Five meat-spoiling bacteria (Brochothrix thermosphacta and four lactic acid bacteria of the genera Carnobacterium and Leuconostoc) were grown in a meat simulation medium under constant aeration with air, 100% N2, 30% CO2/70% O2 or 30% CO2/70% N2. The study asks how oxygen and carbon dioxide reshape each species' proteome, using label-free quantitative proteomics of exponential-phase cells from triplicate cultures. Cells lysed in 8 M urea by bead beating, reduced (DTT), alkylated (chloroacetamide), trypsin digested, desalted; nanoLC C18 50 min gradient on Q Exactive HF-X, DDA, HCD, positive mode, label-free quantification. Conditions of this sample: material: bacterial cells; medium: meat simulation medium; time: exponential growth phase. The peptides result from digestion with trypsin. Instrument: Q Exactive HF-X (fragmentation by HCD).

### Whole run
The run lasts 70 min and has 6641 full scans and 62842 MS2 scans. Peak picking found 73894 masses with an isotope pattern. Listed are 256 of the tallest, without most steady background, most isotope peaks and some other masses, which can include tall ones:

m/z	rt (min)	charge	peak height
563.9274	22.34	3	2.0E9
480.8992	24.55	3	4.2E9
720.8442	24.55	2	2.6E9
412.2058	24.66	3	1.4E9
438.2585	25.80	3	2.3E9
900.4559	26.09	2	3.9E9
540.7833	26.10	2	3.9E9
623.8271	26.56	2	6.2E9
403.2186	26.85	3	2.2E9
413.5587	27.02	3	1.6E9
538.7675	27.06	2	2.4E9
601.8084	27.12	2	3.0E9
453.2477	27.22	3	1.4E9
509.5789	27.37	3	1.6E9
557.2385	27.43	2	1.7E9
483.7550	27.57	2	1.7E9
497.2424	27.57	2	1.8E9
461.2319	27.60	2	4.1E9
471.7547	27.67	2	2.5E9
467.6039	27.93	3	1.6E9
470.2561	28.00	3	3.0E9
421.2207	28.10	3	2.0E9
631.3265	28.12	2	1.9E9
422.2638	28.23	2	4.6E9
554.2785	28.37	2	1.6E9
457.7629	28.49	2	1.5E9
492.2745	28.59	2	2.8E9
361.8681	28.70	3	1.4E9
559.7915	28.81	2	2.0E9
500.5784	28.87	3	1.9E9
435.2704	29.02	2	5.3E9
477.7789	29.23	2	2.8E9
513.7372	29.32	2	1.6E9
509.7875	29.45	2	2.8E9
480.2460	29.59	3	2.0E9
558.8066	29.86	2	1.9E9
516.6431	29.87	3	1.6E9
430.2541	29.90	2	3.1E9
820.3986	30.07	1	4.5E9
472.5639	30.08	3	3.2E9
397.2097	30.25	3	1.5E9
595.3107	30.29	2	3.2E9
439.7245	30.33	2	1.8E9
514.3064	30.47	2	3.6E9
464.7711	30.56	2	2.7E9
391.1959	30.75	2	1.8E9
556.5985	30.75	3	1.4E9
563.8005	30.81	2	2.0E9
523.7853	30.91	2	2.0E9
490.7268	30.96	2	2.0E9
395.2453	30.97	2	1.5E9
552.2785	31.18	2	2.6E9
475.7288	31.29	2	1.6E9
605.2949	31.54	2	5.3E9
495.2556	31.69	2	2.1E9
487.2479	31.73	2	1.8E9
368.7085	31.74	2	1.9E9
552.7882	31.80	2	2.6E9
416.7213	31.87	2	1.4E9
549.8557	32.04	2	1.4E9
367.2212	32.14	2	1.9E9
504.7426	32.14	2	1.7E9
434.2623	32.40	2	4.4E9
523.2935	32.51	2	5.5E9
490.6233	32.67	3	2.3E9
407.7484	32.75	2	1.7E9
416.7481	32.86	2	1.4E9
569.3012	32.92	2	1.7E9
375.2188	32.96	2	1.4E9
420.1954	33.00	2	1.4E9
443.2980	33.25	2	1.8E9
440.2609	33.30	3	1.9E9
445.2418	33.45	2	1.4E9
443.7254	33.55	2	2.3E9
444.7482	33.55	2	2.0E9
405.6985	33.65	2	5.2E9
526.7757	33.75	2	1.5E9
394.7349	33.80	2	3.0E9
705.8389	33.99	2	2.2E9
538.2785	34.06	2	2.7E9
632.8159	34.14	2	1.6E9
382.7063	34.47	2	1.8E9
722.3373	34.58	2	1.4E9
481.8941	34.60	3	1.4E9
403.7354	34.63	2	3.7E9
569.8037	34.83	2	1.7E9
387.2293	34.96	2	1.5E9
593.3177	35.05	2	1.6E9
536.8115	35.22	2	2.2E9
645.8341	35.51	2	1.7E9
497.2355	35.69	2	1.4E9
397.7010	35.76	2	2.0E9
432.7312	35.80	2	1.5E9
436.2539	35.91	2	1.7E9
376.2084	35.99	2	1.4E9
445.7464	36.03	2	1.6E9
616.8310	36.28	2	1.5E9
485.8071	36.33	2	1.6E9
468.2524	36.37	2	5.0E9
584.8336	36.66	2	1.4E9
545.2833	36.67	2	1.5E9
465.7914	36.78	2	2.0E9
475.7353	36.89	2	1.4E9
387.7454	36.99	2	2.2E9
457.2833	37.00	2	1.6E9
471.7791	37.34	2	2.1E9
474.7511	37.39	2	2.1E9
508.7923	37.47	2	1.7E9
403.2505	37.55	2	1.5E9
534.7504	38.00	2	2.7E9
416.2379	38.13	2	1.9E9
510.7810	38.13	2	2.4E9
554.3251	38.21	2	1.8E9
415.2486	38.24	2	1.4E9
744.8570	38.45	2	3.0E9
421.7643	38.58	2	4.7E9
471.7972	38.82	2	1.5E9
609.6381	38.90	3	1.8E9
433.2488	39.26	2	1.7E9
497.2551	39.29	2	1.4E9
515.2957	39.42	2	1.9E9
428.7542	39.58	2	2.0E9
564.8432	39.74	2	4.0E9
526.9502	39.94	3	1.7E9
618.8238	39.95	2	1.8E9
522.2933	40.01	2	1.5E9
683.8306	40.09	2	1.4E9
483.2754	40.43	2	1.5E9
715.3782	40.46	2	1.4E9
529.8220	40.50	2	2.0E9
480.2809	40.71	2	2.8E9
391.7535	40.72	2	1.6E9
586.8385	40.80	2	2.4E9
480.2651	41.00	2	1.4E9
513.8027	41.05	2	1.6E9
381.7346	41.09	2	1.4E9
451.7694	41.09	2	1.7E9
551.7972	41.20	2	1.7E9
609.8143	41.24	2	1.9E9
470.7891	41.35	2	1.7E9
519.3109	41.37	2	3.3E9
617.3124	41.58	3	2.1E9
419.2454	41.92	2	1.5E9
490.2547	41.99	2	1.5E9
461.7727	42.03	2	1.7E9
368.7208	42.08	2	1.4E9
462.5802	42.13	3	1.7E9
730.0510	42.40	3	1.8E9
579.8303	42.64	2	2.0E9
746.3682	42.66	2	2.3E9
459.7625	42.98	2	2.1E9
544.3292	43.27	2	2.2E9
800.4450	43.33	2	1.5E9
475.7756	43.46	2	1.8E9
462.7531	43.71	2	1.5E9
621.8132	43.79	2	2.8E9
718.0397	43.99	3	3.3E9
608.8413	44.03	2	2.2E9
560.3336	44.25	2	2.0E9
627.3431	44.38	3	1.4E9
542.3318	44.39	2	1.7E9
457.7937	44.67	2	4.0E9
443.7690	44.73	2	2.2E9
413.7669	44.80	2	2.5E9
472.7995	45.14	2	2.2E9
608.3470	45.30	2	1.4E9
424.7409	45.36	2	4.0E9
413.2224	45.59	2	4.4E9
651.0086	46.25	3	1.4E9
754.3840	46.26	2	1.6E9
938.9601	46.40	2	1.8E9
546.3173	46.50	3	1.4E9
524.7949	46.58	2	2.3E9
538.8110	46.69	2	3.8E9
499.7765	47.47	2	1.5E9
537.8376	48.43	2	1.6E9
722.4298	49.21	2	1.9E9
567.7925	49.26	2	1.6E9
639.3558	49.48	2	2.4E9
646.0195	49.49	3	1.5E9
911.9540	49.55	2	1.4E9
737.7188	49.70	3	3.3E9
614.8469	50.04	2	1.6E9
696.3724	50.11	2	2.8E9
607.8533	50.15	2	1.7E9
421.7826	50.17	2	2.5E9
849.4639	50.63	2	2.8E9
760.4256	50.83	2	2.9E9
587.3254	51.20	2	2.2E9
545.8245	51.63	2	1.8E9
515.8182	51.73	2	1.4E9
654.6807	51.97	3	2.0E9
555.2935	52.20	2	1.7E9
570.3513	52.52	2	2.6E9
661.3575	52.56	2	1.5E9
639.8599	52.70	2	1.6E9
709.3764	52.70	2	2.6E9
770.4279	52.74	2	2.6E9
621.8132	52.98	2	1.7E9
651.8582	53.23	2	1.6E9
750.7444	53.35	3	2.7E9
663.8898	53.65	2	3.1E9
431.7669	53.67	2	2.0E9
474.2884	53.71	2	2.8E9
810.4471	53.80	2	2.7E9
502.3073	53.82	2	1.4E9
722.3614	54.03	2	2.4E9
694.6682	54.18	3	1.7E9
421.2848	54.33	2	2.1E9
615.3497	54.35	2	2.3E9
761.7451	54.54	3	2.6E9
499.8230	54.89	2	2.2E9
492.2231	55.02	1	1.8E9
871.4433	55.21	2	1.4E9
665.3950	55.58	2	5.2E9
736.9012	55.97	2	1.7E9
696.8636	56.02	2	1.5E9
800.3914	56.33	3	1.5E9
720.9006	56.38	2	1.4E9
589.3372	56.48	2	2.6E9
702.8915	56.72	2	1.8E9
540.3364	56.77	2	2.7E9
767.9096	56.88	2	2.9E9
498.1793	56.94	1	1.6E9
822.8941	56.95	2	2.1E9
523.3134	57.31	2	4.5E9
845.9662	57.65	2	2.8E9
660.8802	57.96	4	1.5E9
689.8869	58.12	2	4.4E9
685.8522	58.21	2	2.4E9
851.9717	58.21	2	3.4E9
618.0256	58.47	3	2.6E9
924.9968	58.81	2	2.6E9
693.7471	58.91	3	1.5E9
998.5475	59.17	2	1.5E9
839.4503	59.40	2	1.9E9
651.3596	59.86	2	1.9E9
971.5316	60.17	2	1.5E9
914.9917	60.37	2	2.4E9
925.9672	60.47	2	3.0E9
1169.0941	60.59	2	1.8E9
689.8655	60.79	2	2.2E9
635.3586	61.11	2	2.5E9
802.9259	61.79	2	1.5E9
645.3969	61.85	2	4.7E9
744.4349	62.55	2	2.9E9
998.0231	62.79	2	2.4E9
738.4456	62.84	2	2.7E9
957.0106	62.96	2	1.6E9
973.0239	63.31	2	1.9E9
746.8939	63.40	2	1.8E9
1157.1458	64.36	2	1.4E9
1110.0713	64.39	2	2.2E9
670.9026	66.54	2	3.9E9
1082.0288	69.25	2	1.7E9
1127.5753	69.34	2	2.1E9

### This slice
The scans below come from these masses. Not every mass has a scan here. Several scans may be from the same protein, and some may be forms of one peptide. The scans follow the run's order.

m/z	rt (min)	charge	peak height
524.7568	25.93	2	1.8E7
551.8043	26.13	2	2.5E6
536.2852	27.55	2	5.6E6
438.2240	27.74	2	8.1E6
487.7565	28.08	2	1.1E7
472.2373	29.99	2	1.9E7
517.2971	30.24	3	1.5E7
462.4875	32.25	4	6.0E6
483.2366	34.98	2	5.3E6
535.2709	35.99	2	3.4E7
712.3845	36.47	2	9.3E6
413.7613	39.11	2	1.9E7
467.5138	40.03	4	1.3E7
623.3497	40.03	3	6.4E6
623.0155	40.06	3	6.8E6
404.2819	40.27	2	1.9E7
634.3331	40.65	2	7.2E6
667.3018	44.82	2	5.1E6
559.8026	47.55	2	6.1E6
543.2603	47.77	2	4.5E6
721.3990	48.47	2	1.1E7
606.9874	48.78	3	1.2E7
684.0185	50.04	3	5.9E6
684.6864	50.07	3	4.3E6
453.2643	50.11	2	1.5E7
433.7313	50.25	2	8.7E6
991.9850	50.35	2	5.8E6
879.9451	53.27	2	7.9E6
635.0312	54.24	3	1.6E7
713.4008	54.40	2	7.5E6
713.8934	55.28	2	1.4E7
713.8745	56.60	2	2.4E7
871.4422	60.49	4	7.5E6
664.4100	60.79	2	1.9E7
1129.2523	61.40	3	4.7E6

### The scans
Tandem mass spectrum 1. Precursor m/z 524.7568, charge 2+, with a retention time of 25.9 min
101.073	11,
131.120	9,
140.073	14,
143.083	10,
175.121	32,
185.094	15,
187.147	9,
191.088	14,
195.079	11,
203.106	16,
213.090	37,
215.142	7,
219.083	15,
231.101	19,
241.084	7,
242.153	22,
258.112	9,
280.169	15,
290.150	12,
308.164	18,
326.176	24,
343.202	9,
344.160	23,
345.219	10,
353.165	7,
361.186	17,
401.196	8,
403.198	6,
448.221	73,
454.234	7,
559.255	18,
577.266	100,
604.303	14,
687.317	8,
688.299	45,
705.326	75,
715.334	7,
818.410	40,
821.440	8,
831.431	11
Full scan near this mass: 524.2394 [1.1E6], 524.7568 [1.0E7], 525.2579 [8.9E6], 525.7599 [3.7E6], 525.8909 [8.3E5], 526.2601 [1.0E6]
Candidate: ETLQESADR, probability 99%
Peak labels: 101.073 Q immonium; 175.121 y1; 187.147 internal TL-CO; 203.106 a2; 213.090 b2-H2O; 215.142 internal TL; 231.101 b2; 242.153 internal LQ; 258.112 internal QE; 290.150 y2; 326.176 b3-H2O; 343.202 internal TLQ; 344.160 y3-NH3; 353.165 y6^2; 361.186 y3; 401.196 y7-NH3^2; 448.221 y4; 454.234 b4-H2O; 559.255 y5-H2O; 577.266 y5; 687.317 y6-H2O; 688.299 y6-NH3; 705.326 y6; 818.410 y7

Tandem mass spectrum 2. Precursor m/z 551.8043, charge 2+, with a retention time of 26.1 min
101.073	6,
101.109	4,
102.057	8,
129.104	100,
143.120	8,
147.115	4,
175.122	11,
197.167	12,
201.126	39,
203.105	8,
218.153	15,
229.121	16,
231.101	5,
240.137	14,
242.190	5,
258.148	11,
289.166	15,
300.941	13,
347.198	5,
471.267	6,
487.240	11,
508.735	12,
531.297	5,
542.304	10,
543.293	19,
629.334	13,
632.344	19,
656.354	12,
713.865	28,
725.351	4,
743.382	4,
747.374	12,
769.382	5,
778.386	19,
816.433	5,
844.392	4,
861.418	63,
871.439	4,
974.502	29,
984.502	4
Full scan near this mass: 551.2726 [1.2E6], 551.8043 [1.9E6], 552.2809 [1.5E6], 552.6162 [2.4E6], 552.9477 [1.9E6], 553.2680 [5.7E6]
Candidate: KINDTIENR, probability 99%
Peak labels: 101.109 a1; 102.057 E immonium; 175.122 y1; 242.190 b2; 289.166 y2; 471.267 b4; 531.297 y4; 543.293 parent-NH3^2; 632.344 y5; 747.374 y6; 844.392 y7-NH3; 861.418 y7; 974.502 y8

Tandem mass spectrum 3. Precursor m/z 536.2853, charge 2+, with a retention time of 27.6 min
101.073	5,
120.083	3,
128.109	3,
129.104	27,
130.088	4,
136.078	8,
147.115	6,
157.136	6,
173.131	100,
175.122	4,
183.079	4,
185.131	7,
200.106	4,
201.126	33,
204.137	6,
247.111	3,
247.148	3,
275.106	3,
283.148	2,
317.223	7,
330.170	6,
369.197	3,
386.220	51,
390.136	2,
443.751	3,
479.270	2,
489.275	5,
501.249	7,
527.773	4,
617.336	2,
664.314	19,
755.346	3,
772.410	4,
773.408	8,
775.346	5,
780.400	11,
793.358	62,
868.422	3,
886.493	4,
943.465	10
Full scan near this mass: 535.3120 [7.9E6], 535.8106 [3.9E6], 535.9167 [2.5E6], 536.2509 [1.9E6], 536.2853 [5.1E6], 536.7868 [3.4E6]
Candidate: KYYQGDLGK, probability 99%
Peak labels: 101.073 Q immonium; 129.104 y1-H2O; 130.088 y1-NH3; 136.078 Y immonium; 147.115 y1; 204.137 y2; 283.148 b4-H2O^2; 317.223 y3; 489.275 y5; 527.773 parent-NH3^2; 617.336 y6; 755.346 b6; 780.400 y7; 943.465 y8

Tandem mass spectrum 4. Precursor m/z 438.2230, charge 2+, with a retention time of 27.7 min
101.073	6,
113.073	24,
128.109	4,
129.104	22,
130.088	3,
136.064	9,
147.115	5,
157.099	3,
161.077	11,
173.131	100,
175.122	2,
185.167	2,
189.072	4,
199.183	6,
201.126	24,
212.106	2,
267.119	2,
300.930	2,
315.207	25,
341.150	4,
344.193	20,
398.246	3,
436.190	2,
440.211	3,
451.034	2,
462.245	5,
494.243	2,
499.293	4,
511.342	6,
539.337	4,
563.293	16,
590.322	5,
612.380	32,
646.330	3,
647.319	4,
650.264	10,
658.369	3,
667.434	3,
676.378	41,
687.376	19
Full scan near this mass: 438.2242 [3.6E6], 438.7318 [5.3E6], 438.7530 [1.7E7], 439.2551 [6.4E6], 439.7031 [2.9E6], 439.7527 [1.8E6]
Candidate: GMPNEVTK, probability 90%
Peak labels: 129.104 y1-H2O; 130.088 y1-NH3; 147.115 y1; 161.077 a2; 189.072 b2; 344.193 y6^2; 590.322 y5; 687.376 y6
Likely co-fragmented peptide: TVITM[+15.9949]PAK, 2+, precursor 438.75. Ions: 201.126 b2; 315.207 y3; 462.245 y4; 563.293 y5; 676.378 y6

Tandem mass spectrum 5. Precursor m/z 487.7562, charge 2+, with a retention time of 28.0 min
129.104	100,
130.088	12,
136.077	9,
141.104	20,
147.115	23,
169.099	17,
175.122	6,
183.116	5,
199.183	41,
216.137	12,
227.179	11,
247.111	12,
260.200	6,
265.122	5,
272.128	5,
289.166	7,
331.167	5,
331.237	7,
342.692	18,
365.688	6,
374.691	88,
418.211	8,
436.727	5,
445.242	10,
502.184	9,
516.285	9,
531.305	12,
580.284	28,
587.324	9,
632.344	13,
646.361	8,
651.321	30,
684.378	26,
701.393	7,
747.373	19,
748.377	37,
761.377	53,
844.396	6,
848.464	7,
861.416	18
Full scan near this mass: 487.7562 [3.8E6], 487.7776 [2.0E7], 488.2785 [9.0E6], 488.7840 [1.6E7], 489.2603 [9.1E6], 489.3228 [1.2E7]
Relative to scan 2, this peptide measures about 128.10 Da lighter. The peaks in common include that scan's y1, y2, y5, y6 and y7.
Candidate: INDTIENR, probability 90%
Peak labels: 175.122 y1; 289.166 y2; 418.211 y3; 632.344 y5; 747.373 y6; 844.396 y7-NH3; 861.416 y7

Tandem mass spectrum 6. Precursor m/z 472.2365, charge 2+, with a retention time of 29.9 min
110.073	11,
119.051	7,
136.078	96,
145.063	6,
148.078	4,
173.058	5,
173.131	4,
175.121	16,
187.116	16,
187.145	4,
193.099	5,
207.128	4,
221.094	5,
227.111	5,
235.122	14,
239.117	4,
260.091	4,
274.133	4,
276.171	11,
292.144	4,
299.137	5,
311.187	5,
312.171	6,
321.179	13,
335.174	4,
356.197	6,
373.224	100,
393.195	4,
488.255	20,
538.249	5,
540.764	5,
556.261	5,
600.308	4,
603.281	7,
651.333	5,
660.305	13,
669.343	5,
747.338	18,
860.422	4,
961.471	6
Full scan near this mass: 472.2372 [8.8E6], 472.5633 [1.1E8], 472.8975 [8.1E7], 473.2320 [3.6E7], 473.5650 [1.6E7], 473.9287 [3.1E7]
Candidate: YYQGDLGK, probability 60%
Peak labels: 136.078 Y immonium; 299.137 a2; 600.308 y6-NH3

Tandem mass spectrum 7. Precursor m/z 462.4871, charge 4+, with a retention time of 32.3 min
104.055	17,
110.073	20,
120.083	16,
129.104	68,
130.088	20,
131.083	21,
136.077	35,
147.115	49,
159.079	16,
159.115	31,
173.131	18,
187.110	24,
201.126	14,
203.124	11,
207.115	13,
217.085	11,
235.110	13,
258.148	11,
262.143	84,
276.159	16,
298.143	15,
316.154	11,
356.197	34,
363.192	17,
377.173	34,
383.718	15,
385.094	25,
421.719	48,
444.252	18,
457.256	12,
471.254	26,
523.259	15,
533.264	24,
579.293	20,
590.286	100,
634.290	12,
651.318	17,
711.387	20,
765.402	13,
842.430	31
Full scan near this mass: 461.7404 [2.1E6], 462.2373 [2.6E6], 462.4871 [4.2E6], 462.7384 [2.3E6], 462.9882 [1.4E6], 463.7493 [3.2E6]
Candidate: KTTHTAAMVTDVGGVDDK at M+1, probability 90%
Peak labels: 104.055 M immonium; 110.073 H immonium; 129.104 y1-H2O; 130.088 y1-NH3; 147.115 y1; 173.131 internal VT-CO; 201.126 internal VT; 217.085 internal TD; 262.143 y2; 298.143 internal VTD-H2O; 316.154 internal VTD; 356.197 b7^2; 377.173 y3; 421.719 b8^2; 471.254 b9^2; 533.264 y5; 579.293 b11^2; 590.286 y6; 711.387 b7; 842.430 b8

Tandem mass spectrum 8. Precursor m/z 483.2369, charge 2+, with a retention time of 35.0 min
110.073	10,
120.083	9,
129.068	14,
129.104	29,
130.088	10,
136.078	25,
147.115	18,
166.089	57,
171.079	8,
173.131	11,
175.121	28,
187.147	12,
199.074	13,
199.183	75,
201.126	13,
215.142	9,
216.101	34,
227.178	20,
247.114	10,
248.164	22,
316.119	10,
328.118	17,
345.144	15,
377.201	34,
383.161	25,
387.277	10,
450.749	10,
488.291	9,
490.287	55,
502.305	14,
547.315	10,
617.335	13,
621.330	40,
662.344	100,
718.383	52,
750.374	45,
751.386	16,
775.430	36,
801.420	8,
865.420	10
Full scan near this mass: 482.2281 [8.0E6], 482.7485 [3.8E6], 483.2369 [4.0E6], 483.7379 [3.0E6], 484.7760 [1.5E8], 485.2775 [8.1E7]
Candidate: TNEMIMAR, probability 99%
Peak labels: 175.121 y1; 199.074 b2-NH3; 216.101 b2; 328.118 b3-NH3; 345.144 b3; 377.201 y3; 490.287 y4; 621.330 y5; 750.374 y6
Likely co-fragmented peptide: VM[+15.9949]TDDVIR, 2+, precursor 482.75. Ions: 247.114 b2; 387.277 y3; 502.305 y4; 617.335 y5; 718.383 y6; 865.420 y7

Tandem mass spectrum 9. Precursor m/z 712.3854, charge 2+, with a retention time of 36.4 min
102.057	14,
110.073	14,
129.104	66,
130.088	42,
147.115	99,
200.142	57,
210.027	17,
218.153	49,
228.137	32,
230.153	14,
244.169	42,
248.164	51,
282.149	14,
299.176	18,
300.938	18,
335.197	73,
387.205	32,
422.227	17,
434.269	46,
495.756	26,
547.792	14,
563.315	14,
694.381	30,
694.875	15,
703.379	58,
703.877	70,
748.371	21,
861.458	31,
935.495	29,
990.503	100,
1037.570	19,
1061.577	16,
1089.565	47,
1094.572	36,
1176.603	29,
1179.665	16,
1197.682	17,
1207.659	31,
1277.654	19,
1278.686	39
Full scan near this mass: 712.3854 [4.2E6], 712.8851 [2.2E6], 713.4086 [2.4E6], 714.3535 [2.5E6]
Candidate: RTEPYTLEVSTK, probability 99%
Peak labels: 102.057 E immonium; 129.104 y1-H2O; 130.088 y1-NH3; 147.115 y1; 230.153 y2-H2O; 248.164 y2; 335.197 y3; 387.205 b3; 422.227 b7-H2O^2; 434.269 y4; 495.756 b8^2; 563.315 y5; 703.379 parent-H2O^2; 703.877 parent-NH3^2; 748.371 b6; 861.458 b7; 990.503 b8; 1037.570 y9; 1061.577 a9; 1089.565 b9; 1176.603 b10; 1277.654 b11

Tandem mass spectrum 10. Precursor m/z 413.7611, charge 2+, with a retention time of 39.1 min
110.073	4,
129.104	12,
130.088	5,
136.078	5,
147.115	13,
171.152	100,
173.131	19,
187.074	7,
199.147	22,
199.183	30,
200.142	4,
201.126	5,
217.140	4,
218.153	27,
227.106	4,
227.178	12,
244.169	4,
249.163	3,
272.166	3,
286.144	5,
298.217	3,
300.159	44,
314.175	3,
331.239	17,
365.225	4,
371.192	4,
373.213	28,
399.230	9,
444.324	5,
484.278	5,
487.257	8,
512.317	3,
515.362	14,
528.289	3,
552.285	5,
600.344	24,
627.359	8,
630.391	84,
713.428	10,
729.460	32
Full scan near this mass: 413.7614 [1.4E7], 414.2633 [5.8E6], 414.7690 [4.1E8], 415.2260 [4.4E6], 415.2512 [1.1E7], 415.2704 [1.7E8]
Candidate: LLINPEK, probability 99%
Peak labels: 129.104 y1-H2O; 130.088 y1-NH3; 147.115 y1; 199.183 a2; 227.178 b2; 373.213 y3; 487.257 y4; 600.344 y5; 713.428 y6

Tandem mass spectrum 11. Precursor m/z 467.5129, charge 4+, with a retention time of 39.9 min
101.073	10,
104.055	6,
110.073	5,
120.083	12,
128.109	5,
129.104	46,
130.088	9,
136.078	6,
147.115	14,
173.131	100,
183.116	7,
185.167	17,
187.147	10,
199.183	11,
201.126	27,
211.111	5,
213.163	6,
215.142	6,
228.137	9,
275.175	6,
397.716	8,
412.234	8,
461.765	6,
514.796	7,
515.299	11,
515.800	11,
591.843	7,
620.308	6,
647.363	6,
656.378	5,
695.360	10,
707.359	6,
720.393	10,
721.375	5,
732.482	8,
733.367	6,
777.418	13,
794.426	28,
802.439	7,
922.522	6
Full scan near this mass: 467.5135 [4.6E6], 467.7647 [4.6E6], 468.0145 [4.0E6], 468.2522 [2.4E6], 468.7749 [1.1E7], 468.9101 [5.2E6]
Candidate: TVLNEQFIKPGEVHGAK, probability 99%
Peak labels: 101.073 Q immonium; 110.073 H immonium; 120.083 F immonium; 129.104 y1-H2O; 130.088 y1-NH3; 147.115 y1; 173.131 a2; 183.116 b2-H2O; 185.167 internal VL-CO; 201.126 b2; 213.163 internal VL; 228.137 internal LN; 275.175 y3; 397.716 y8^2; 412.234 y4; 461.765 y9^2; 591.843 y11^2; 647.363 y12-NH3^2; 720.393 y13^2; 777.418 y14^2; 794.426 y8; 922.522 y9

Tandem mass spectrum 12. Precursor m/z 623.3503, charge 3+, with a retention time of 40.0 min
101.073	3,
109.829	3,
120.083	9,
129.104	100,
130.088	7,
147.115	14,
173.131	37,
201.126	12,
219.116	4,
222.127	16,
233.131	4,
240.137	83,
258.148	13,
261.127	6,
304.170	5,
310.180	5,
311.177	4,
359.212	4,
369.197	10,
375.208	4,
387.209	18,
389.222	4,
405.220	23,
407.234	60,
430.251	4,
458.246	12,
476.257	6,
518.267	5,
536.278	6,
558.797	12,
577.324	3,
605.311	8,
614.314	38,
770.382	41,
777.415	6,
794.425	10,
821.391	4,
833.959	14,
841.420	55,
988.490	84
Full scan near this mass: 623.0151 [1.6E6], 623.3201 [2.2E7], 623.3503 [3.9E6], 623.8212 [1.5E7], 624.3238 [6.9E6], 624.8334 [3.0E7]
Candidate: TVLNEQFIKPGEVHGAK at M+1, probability 85%
Peak labels: 101.073 Q immonium; 120.083 F immonium; 129.104 y1-H2O; 130.088 y1-NH3; 147.115 y1; 173.131 a2; 201.126 b2; 258.148 y3-NH3; 577.324 b10-NH3^2; 777.415 y14^2; 794.425 y8; 833.959 y15^2

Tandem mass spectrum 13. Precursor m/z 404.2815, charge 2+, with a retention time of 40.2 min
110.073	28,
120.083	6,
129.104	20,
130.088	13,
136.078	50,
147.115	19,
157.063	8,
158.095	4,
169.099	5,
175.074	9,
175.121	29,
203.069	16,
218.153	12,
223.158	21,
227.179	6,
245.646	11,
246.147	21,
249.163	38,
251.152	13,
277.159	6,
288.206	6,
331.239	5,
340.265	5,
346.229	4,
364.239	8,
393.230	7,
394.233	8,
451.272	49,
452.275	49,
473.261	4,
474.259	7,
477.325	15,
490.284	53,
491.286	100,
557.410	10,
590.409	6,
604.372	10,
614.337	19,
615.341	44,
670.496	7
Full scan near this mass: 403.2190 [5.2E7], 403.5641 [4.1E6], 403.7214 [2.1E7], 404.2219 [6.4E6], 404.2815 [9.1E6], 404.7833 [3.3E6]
Candidate: HILLLAK, probability 99%
Peak labels: 110.073 H immonium; 129.104 y1-H2O; 130.088 y1-NH3; 147.115 y1; 218.153 y2; 223.158 a2; 251.152 b2; 331.239 y3; 340.265 internal ILL; 346.229 b3-H2O; 364.239 b3; 477.325 b4; 557.410 y5; 590.409 b5; 670.496 y6

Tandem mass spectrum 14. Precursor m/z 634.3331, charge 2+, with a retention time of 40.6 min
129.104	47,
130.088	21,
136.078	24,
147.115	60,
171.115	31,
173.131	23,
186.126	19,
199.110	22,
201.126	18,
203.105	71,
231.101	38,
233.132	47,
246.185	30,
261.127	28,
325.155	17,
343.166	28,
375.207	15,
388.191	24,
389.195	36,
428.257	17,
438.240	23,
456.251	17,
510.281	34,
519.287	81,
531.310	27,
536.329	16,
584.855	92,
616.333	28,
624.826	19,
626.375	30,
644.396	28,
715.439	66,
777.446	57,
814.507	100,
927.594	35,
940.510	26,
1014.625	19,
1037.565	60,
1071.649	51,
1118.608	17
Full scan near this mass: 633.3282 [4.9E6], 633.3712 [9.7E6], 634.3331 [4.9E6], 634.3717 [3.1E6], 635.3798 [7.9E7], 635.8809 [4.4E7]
Against scan 9, this peptide measures about 156.10 Da lighter. The peaks in common include scan 9's y1 and y9. Shifted by that mass: that scan's b3 to 231.101 (b2 here).
Candidate: TEPYTLEVSTK, probability 90%
Peak labels: 129.104 y1-H2O; 130.088 y1-NH3; 136.078 Y immonium; 147.115 y1; 203.105 a2; 231.101 b2; 510.281 y9-H2O^2; 519.287 y9^2; 777.446 y7; 940.510 y8; 1037.565 y9

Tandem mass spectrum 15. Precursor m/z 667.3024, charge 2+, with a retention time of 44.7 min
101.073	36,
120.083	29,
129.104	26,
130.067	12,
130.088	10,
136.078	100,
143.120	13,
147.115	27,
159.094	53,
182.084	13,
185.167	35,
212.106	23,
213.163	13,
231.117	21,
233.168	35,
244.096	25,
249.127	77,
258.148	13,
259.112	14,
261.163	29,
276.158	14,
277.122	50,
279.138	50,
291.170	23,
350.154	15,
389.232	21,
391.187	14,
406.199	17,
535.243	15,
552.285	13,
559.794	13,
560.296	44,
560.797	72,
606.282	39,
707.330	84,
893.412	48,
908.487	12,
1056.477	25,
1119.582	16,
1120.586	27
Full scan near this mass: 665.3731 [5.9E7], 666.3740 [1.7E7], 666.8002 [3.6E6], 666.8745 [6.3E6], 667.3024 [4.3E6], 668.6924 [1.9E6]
Candidate: EFYWTAEDGSK at M+1, probability 99%
Peak labels: 120.083 F immonium; 129.104 y1-H2O; 130.088 y1-NH3; 136.078 Y immonium; 147.115 y1; 159.094 W immonium; 249.127 a2; 259.112 b2-H2O; 277.122 b2; 291.170 y3; 350.154 internal YW; 406.199 y4; 535.243 y5; 606.282 y6; 707.330 y7; 893.412 y8; 1056.477 y9

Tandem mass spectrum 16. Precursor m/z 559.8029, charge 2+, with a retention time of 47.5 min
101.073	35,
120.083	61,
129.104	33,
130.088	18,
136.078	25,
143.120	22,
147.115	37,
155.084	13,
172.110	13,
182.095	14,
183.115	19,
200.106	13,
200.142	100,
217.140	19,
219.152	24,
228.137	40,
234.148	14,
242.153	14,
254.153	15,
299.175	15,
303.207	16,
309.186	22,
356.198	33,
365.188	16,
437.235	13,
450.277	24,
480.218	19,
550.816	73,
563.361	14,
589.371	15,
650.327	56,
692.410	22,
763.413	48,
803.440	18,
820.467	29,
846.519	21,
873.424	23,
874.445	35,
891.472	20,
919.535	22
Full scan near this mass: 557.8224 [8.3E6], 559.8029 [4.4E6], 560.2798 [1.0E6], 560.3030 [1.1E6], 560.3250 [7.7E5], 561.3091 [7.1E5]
Candidate: NLQIGIDMSK, probability 99%
Peak labels: 101.073 Q immonium; 129.104 y1-H2O; 130.088 y1-NH3; 147.115 y1; 200.142 a2; 228.137 b2; 234.148 y2; 242.153 internal LQ; 356.198 b3; 365.188 y3; 437.235 y8-H2O^2; 480.218 y4; 650.327 y6; 763.413 y7; 874.445 y8-NH3; 891.472 y8
Likely co-fragmented peptide: QAVQEIFGVK, 2+, precursor 559.82. Ions: 200.106 b2; 299.175 b3; 303.207 y3; 450.277 y4; 563.361 y5; 692.410 y6; 820.467 y7; 919.535 y8

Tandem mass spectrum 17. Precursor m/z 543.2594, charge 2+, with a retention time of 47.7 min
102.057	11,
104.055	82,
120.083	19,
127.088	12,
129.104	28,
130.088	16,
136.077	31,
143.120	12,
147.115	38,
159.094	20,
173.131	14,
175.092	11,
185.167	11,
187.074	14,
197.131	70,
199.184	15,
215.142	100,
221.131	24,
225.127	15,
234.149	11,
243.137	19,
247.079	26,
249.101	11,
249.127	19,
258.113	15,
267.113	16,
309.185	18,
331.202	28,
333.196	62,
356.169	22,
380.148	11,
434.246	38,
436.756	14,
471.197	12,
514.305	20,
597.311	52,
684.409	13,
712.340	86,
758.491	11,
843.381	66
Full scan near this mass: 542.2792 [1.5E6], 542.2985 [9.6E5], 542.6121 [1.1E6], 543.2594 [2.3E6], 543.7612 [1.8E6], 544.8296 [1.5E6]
Candidate: ELMDYTWK, probability 99%
Peak labels: 102.057 a1; 104.055 M immonium; 129.104 y1-H2O; 130.088 y1-NH3; 136.077 Y immonium; 147.115 y1; 159.094 W immonium; 215.142 a2; 225.127 b2-H2O; 243.137 b2; 247.079 internal MD; 333.196 y2; 356.169 b3-H2O; 380.148 internal DYT; 434.246 y3; 471.197 b4-H2O; 597.311 y4; 712.340 y5; 843.381 y6

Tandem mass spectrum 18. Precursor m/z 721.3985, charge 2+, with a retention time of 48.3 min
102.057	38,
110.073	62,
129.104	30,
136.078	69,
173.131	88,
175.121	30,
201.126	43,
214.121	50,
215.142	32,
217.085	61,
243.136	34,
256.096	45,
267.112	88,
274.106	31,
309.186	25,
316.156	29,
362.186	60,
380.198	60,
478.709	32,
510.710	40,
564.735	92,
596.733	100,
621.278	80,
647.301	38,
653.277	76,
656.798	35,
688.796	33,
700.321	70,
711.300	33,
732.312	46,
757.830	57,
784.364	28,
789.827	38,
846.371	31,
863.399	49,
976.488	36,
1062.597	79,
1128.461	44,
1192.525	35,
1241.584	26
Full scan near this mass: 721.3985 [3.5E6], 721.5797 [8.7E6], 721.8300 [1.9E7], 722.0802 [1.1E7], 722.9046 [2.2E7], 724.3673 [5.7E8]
Candidate: HEIPFQLISTEK, probability 30%
Peak labels: 110.073 H immonium; 267.112 b2; 362.186 b3-H2O; 380.198 b3; 1062.597 y9

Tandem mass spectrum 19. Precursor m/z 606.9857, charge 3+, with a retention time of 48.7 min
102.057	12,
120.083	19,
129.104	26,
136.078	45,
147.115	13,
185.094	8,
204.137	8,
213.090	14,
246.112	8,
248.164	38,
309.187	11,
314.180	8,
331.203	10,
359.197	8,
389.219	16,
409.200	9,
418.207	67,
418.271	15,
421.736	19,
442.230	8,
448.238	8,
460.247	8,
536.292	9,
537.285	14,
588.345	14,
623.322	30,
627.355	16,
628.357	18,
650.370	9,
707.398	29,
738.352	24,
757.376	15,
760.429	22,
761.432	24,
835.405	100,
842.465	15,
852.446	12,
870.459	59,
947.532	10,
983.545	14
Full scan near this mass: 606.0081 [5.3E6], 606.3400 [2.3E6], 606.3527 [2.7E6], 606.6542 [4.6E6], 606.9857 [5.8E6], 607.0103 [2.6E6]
Candidate: LGGHTALGYLPDSFGQGK at M+1, probability 99%
Peak labels: 120.083 F immonium; 129.104 y1-H2O; 136.078 Y immonium; 147.115 y1; 185.094 internal PD-CO; 204.137 y2; 213.090 internal PD; 389.219 y4; 409.200 y8-H2O^2; 418.207 y8^2; 448.238 b5-H2O; 536.292 y5; 537.285 b6; 623.322 y6; 650.370 b7; 707.398 b8; 738.352 y7; 835.405 y8; 842.465 a9; 852.446 b9-H2O; 870.459 b9; 983.545 b10

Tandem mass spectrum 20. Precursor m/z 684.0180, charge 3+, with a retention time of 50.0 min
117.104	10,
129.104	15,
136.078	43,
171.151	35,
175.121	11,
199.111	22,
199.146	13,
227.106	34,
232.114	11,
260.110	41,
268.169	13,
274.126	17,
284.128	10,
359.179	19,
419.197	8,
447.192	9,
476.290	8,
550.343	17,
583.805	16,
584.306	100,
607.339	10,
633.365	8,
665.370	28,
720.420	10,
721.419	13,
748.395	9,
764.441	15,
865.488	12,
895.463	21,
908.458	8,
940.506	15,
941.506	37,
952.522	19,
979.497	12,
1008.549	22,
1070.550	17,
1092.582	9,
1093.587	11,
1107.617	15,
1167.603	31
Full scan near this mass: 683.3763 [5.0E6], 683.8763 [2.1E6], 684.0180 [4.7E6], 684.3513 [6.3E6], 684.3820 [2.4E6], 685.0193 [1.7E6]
Candidate: YKEADQLSYSTVDYLVR, probability 90%
Peak labels: 136.078 Y immonium; 175.121 y1; 550.343 y4; 665.370 y5; 764.441 y6; 865.488 y7; 952.522 y8

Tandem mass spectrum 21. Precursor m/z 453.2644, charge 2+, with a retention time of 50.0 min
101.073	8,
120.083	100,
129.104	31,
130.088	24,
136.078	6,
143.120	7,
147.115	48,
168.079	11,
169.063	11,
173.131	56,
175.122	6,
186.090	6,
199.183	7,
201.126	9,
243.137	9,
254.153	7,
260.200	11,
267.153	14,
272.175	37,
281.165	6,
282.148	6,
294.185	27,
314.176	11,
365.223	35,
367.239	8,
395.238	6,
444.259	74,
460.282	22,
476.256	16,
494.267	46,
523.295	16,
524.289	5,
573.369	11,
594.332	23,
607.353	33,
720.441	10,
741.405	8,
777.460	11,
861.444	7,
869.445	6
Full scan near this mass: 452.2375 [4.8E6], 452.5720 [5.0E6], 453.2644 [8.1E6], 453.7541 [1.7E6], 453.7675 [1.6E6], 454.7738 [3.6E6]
Candidate: QGLLEAFK, probability 99%
Peak labels: 101.073 a1; 120.083 F immonium; 129.104 y1-H2O; 130.088 y1-NH3; 147.115 y1; 168.079 b2-H2O; 169.063 b2-NH3; 186.090 b2; 243.137 internal LE; 281.165 b3-H2O; 282.148 b3-NH3; 294.185 y2; 314.176 internal LEA; 365.223 y3; 395.238 b4-NH3; 444.259 parent-H2O^2; 476.256 y4-H2O; 494.267 y4; 523.295 b5-H2O; 594.332 b6-H2O; 607.353 y5; 720.441 y6; 741.405 b7-H2O; 777.460 y7

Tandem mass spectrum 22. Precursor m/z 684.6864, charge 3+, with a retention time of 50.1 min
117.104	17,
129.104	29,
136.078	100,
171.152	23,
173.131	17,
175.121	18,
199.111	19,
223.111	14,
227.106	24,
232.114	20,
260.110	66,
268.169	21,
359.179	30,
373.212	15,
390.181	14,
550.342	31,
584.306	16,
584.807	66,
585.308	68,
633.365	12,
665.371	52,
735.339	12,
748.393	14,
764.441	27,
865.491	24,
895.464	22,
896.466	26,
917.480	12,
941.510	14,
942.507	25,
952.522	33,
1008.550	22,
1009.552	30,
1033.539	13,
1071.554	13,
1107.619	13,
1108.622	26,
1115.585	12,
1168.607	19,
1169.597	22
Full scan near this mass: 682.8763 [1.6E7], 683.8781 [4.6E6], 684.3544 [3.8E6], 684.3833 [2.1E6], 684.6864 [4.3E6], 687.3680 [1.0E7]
Candidate: YKEADQLSYSTVDYLVR at M+2, probability 99%
Peak labels: 136.078 Y immonium; 175.121 y1; 550.342 y4; 665.371 y5; 735.339 b6; 764.441 y6; 865.491 y7; 952.522 y8; 1115.585 y9

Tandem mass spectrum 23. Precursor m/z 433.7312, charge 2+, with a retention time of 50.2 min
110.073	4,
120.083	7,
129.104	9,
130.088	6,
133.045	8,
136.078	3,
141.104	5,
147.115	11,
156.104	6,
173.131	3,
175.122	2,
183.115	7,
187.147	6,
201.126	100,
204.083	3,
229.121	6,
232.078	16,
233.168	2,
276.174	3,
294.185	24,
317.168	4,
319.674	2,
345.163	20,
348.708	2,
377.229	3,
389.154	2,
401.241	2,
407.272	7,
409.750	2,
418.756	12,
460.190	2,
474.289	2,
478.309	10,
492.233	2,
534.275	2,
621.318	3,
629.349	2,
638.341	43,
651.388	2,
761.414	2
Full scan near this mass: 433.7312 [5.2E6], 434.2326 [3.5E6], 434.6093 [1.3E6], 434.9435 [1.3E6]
Candidate: DIC[+57.0215]AIFK, probability 99%
Peak labels: 120.083 F immonium; 129.104 y1-H2O; 130.088 y1-NH3; 133.045 C(cam) immonium; 147.115 y1; 201.126 a2; 204.083 internal C[+57.0215]A-CO; 229.121 b2; 232.078 internal C[+57.0215]A; 276.174 y2-H2O; 294.185 y2; 319.674 y5^2; 345.163 internal IC[+57.0215]A; 389.154 b3; 407.272 y3; 460.190 b4; 478.309 y4; 492.233 internal C[+57.0215]AIF; 621.318 y5-NH3; 638.341 y5

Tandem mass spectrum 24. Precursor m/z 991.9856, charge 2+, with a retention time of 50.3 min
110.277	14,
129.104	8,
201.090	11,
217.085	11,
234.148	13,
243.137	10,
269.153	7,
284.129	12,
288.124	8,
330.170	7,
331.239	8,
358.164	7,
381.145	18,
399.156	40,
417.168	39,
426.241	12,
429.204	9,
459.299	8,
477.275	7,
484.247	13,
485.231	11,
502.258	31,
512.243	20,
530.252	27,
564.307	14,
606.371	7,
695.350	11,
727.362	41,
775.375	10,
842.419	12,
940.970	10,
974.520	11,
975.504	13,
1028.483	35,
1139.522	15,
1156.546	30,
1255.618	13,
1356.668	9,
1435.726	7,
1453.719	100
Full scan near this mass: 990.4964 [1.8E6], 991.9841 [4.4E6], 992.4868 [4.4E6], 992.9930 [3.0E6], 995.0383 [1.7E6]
Candidate: EATDLPTVQGEFMSGSVSK, probability 99%
Peak labels: 129.104 y1-H2O; 201.090 b2; 217.085 internal TD; 234.148 y2; 284.129 b3-H2O; 288.124 internal ATD; 330.170 internal TDL; 399.156 b4-H2O; 417.168 b4; 426.241 internal PTVQ; 477.275 y5; 502.258 a5; 512.243 b5-H2O; 530.252 b5; 564.307 y6; 695.350 y7; 727.362 y14^2; 842.419 y8; 1028.483 y10; 1139.522 y11-NH3; 1156.546 y11; 1255.618 y12; 1356.668 y13; 1453.719 y14

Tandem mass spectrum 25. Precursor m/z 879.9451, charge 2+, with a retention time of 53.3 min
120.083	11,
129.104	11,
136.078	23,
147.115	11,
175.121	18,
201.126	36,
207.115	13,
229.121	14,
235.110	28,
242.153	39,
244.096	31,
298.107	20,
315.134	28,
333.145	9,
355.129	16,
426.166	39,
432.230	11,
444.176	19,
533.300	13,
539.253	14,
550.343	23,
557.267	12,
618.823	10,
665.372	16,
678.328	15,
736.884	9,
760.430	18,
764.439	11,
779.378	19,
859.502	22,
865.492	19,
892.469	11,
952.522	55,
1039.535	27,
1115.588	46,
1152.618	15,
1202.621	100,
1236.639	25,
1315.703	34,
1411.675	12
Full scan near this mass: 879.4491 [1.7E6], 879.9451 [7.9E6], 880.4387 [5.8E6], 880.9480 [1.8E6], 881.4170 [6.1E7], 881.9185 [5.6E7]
Relative to scan 20, the neutral mass is about 291.16 Da lighter. Shared peaks include scan 20's y1, y4, y5, y6, y7 and y8.
Candidate: EADQLSYSTVDYLVR, probability 99%
Peak labels: 136.078 Y immonium; 175.121 y1; 201.126 internal LS; 242.153 internal QL; 244.096 internal DQ; 298.107 b3-H2O; 315.134 internal ADQ; 426.166 b4-H2O; 444.176 b4; 539.253 b5-H2O; 550.343 y4; 557.267 b5; 665.372 y5; 764.439 y6; 865.492 y7; 952.522 y8; 1115.588 y9; 1202.621 y10; 1315.703 y11
Likely co-fragmented peptide: EQDAYIFITPEYNR, 2+, precursor 879.93. Ions: 678.328 y5; 779.378 y6; 892.469 y7; 1039.535 y8; 1152.618 y9

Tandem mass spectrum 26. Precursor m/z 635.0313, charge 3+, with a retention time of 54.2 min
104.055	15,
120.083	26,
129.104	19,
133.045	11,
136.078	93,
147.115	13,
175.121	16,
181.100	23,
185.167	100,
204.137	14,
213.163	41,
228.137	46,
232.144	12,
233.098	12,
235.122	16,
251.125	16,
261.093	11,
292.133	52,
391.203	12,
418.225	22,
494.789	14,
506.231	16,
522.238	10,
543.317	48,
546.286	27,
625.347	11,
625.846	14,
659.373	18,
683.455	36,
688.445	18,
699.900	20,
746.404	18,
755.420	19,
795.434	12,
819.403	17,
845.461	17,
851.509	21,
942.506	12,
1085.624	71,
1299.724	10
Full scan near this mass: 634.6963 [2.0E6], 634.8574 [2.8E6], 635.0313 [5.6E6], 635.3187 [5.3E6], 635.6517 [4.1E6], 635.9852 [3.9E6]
Candidate: LVYQVDVPHYSISIIR at M+1, probability 99%
Peak labels: 136.078 Y immonium; 175.121 y1; 185.167 a2; 213.163 b2; 228.137 internal QV; 235.122 internal PH; 292.133 internal YQ; 391.203 internal VYQ; 494.789 y8^2; 506.231 internal YQVD; 543.317 y9^2; 688.445 y6; 699.900 y12^2; 755.420 y13-NH3^2; 845.461 y14^2; 851.509 y7; 1085.624 y9; 1299.724 y11

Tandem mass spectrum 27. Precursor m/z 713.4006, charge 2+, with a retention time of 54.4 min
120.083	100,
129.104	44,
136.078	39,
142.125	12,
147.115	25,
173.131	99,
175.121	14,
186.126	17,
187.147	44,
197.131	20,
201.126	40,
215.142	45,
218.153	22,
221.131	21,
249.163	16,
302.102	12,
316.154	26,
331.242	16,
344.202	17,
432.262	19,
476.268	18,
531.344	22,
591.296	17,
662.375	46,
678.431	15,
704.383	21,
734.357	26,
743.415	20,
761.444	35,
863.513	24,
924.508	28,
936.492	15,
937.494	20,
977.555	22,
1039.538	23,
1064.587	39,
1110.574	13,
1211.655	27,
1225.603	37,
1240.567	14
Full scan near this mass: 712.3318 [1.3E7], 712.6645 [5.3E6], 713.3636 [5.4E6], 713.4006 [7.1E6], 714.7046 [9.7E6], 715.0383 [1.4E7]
Candidate: ITFSNGQFSILAK, probability 99%
Peak labels: 120.083 F immonium; 129.104 y1-H2O; 147.115 y1; 187.147 a2; 197.131 b2-H2O; 201.126 y2-NH3; 215.142 b2; 218.153 y2; 331.242 y3; 344.202 b3-H2O; 432.262 y8^2; 678.431 y6; 863.513 y8; 977.555 y9; 1064.587 y10; 1211.655 y11
Likely co-fragmented peptide: SIDADYVMVTVGR, 2+, precursor 713.37. Ions: 175.121 y1; 316.154 b3; 662.375 y6; 761.444 y7; 924.508 y8; 1039.538 y9; 1110.574 y10; 1225.603 y11

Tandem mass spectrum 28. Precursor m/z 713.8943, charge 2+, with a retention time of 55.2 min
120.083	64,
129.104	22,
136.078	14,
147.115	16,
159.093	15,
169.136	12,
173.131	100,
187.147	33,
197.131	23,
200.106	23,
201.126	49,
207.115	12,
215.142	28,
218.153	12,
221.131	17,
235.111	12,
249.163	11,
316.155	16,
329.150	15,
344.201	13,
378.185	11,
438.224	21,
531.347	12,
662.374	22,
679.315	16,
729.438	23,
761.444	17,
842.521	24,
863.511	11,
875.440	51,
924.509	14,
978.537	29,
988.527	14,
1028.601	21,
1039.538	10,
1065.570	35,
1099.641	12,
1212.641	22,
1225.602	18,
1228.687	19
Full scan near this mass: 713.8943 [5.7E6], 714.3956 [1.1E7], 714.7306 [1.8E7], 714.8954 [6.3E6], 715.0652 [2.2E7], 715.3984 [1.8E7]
Against scan 27, the neutral mass is about 0.99 Da heavier. Recurring here: that scan's b2, y1, y2 and y8. Moved by the same mass: that scan's y9 to 978.537, y10 to 1065.570, y11 to 1212.641.
Candidate: ITFSN[+0.9840]GQFSILAK, probability 99%
Peak labels: 120.083 F immonium; 129.104 y1-H2O; 147.115 y1; 187.147 a2; 197.131 b2-H2O; 201.126 y2-NH3; 215.142 b2; 218.153 y2; 344.201 b3-H2O; 863.511 y8; 978.537 y9; 1065.570 y10; 1212.641 y11

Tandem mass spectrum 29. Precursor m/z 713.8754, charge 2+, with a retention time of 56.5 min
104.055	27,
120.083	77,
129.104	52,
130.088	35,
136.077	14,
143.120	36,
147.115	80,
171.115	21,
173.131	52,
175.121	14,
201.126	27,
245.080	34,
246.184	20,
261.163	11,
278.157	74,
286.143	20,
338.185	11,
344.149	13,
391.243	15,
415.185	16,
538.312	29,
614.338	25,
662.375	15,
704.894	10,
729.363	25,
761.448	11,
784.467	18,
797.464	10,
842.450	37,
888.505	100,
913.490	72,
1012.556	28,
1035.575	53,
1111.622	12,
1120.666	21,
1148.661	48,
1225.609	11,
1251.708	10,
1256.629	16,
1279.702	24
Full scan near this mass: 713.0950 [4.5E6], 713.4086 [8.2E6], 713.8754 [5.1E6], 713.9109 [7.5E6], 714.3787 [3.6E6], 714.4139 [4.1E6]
Candidate: GIDEVALDYIYR, probability 99%
Peak labels: 136.077 Y immonium; 143.120 a2; 171.115 b2; 175.121 y1; 286.143 b3; 338.185 y2; 344.149 internal DEV; 415.185 b4; 614.338 y4; 729.363 y5; 842.450 y6; 913.490 y7; 1012.556 y8; 1256.629 y10

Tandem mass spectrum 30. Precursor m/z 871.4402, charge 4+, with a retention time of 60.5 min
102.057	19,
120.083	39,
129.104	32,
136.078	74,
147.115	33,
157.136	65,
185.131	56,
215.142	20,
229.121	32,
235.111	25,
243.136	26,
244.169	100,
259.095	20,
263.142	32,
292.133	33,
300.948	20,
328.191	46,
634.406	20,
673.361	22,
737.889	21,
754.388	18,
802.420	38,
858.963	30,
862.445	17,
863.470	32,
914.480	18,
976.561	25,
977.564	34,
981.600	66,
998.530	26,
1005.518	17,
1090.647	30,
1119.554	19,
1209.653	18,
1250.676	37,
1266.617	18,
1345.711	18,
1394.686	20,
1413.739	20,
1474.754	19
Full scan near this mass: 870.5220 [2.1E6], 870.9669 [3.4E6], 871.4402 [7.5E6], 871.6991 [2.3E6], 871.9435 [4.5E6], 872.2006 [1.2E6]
Candidate: AIIEEANKEFAEEYQ[+0.9840]IEESNYPHIFNLLK, probability 40%; else AIIEEANKEFAEEYQIEESNYPHIFNLLK at M+1, probability 25%; else AIIEEAN[+0.9840]KEFAEEYQIEESNYPHIFNLLK, probability 25%
Peak labels for the first candidate: 102.057 E immonium; 120.083 F immonium; 129.104 y1-H2O; 136.078 Y immonium; 147.115 y1; 157.136 a2; 185.131 b2; 215.142 internal IE-CO; 243.136 internal IE; 244.169 y4^2; 259.095 internal EE; 634.406 y5; 802.420 y13^2; 858.963 y14^2; 914.480 y15-H2O^2; 981.600 y8; 998.530 b9

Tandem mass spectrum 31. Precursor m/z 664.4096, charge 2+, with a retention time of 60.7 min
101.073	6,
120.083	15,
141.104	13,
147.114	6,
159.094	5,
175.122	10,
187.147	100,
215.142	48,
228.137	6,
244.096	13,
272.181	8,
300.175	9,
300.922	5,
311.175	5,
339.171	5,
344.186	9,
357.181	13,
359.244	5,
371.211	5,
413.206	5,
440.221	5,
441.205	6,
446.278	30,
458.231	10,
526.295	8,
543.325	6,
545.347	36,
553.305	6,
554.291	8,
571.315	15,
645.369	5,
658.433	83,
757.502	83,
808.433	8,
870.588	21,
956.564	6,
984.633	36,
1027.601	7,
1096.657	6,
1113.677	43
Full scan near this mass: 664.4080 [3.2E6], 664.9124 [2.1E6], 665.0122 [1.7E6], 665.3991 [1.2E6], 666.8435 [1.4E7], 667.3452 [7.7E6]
Candidate: TLENLVLVSLAR, probability 99%
Peak labels: 175.122 y1; 187.147 a2; 215.142 b2; 228.137 internal NL; 244.096 internal EN; 339.171 internal LEN-H2O; 344.186 b3; 357.181 internal LEN; 359.244 y3; 440.221 b4-H2O; 441.205 b4-NH3; 446.278 y4; 458.231 b4; 545.347 y5; 553.305 b5-H2O; 554.291 b5-NH3; 571.315 b5; 658.433 y6; 757.502 y7; 870.588 y8; 984.633 y9; 1096.657 y10-NH3; 1113.677 y10

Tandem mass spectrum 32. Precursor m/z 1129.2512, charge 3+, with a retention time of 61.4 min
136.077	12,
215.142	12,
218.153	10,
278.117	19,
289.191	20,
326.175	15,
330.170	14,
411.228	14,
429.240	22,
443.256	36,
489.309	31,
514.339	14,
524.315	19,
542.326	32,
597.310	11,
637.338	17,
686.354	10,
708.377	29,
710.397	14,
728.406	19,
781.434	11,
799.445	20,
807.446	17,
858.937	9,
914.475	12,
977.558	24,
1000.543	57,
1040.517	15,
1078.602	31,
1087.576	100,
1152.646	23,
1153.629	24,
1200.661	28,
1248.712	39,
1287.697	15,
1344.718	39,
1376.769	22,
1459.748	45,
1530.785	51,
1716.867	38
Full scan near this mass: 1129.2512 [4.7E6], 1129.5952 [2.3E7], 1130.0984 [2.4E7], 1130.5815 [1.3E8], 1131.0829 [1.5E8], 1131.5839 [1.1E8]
Candidate: unassigned

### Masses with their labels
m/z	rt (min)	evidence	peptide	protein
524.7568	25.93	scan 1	ETLQESADR	Cysteine protease StiP family protein (A0AAW9JSV1)
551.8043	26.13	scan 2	KINDTIENR	Glycoside hydrolase family 38 C-terminal domain-containing protein (A0AAW9JTP4)
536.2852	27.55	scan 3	KYYQGDLGK	Cysteine protease StiP family protein (A0AAW9JSV1)
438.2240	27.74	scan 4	GMPNEVTK	Glycoside hydrolase family 38 C-terminal domain-containing protein (A0AAW9JTP4)
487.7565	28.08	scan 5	INDTIENR	Glycoside hydrolase family 38 C-terminal domain-containing protein (A0AAW9JTP4)
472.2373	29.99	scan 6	YYQGDLGK (uncertain)	Cysteine protease StiP family protein (A0AAW9JSV1), if the peptide is right
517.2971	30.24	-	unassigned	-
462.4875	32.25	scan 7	KTTHTAAMVTDVGGVDDK at M+1	BMP family protein (A0AAW9JUP6)
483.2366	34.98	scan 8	TNEMIMAR	Glycoside hydrolase family 38 C-terminal domain-containing protein (A0AAW9JTP4)
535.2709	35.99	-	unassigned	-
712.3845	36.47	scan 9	RTEPYTLEVSTK	Glycoside hydrolase family 38 C-terminal domain-containing protein (A0AAW9JTP4)
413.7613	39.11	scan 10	LLINPEK	Cysteine protease StiP family protein (A0AAW9JSV1)
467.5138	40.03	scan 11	TVLNEQFIKPGEVHGAK	Cysteine protease StiP family protein (A0AAW9JSV1)
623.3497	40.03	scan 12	TVLNEQFIKPGEVHGAK at M+1	Cysteine protease StiP family protein (A0AAW9JSV1)
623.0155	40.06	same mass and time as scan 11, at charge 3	TVLNEQFIKPGEVHGAK	Cysteine protease StiP family protein (A0AAW9JSV1)
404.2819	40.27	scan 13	HILLLAK	Cysteine protease StiP family protein (A0AAW9JSV1)
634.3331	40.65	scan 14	TEPYTLEVSTK	Glycoside hydrolase family 38 C-terminal domain-containing protein (A0AAW9JTP4)
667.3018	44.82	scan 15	EFYWTAEDGSK at M+1	Glycoside hydrolase family 38 C-terminal domain-containing protein (A0AAW9JTP4)
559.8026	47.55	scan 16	NLQIGIDMSK	Glycoside hydrolase family 38 C-terminal domain-containing protein (A0AAW9JTP4)
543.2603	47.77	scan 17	ELMDYTWK	Glycoside hydrolase family 38 C-terminal domain-containing protein (A0AAW9JTP4)
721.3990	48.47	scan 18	HEIPFQLISTEK (only a guess)	Glycoside hydrolase family 38 C-terminal domain-containing protein (A0AAW9JTP4), if the peptide is right
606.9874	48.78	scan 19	LGGHTALGYLPDSFGQGK at M+1	Glycoside hydrolase family 38 C-terminal domain-containing protein (A0AAW9JTP4)
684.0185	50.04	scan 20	YKEADQLSYSTVDYLVR	Glycoside hydrolase family 38 C-terminal domain-containing protein (A0AAW9JTP4)
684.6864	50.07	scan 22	YKEADQLSYSTVDYLVR at M+2	Glycoside hydrolase family 38 C-terminal domain-containing protein (A0AAW9JTP4)
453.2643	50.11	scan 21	QGLLEAFK	carbonic anhydrase (A0AAW9JMT6)
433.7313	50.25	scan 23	DIC[+57.0215]AIFK	carbonic anhydrase (A0AAW9JMT6)
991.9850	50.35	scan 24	EATDLPTVQGEFMSGSVSK	Glycoside hydrolase family 38 C-terminal domain-containing protein (A0AAW9JTP4)
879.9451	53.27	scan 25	EADQLSYSTVDYLVR	Glycoside hydrolase family 38 C-terminal domain-containing protein (A0AAW9JTP4)
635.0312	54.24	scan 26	LVYQVDVPHYSISIIR at M+1	Cysteine protease StiP family protein (A0AAW9JSV1)
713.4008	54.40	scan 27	ITFSNGQFSILAK	Glycoside hydrolase family 38 C-terminal domain-containing protein (A0AAW9JTP4)
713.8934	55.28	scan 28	ITFSN[+0.9840]GQFSILAK	Glycoside hydrolase family 38 C-terminal domain-containing protein (A0AAW9JTP4)
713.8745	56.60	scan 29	GIDEVALDYIYR	Cysteine protease StiP family protein (A0AAW9JSV1)
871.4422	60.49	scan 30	AIIEEANKEFAEEYQ[+0.9840]IEESNYPHIFNLLK (uncertain)	Glycoside hydrolase family 38 C-terminal domain-containing protein (A0AAW9JTP4)
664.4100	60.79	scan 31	TLENLVLVSLAR	Cysteine protease StiP family protein (A0AAW9JSV1)
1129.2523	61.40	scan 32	unassigned	-

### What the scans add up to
- Scans 1, 3, 10, 11, 12, 13, 26, 29 and 31: 8 peptides of Cysteine protease StiP family protein (RAK27_13165, A0AAW9JSV1). These scans cover residues 63-71, 89-109, 124-139, 142-153, 235-251, 339-345 and 351-357 of its 386 residues. Scan 6 may belong here too.
- Scans 2, 4, 5, 8, 9, 14, 15, 16, 17, 19, 20, 22, 24, 25, 27, 28 and 30: 15 peptides of Glycoside hydrolase family 38 C-terminal domain-containing protein (RAK27_00150, A0AAW9JTP4). These scans cover residues 100-109, 111-128, 147-154, 157-167, 224-252, 254-272, 286-294, 316-323, 342-366, 390-401 and 491-503 of its 875 residues. Scan 18 may belong here too.
- Scans 21 and 23: 2 peptides of carbonic anhydrase (RAK27_04490, A0AAW9JMT6). These scans cover residues 16-22 and 202-209 of its 231 residues.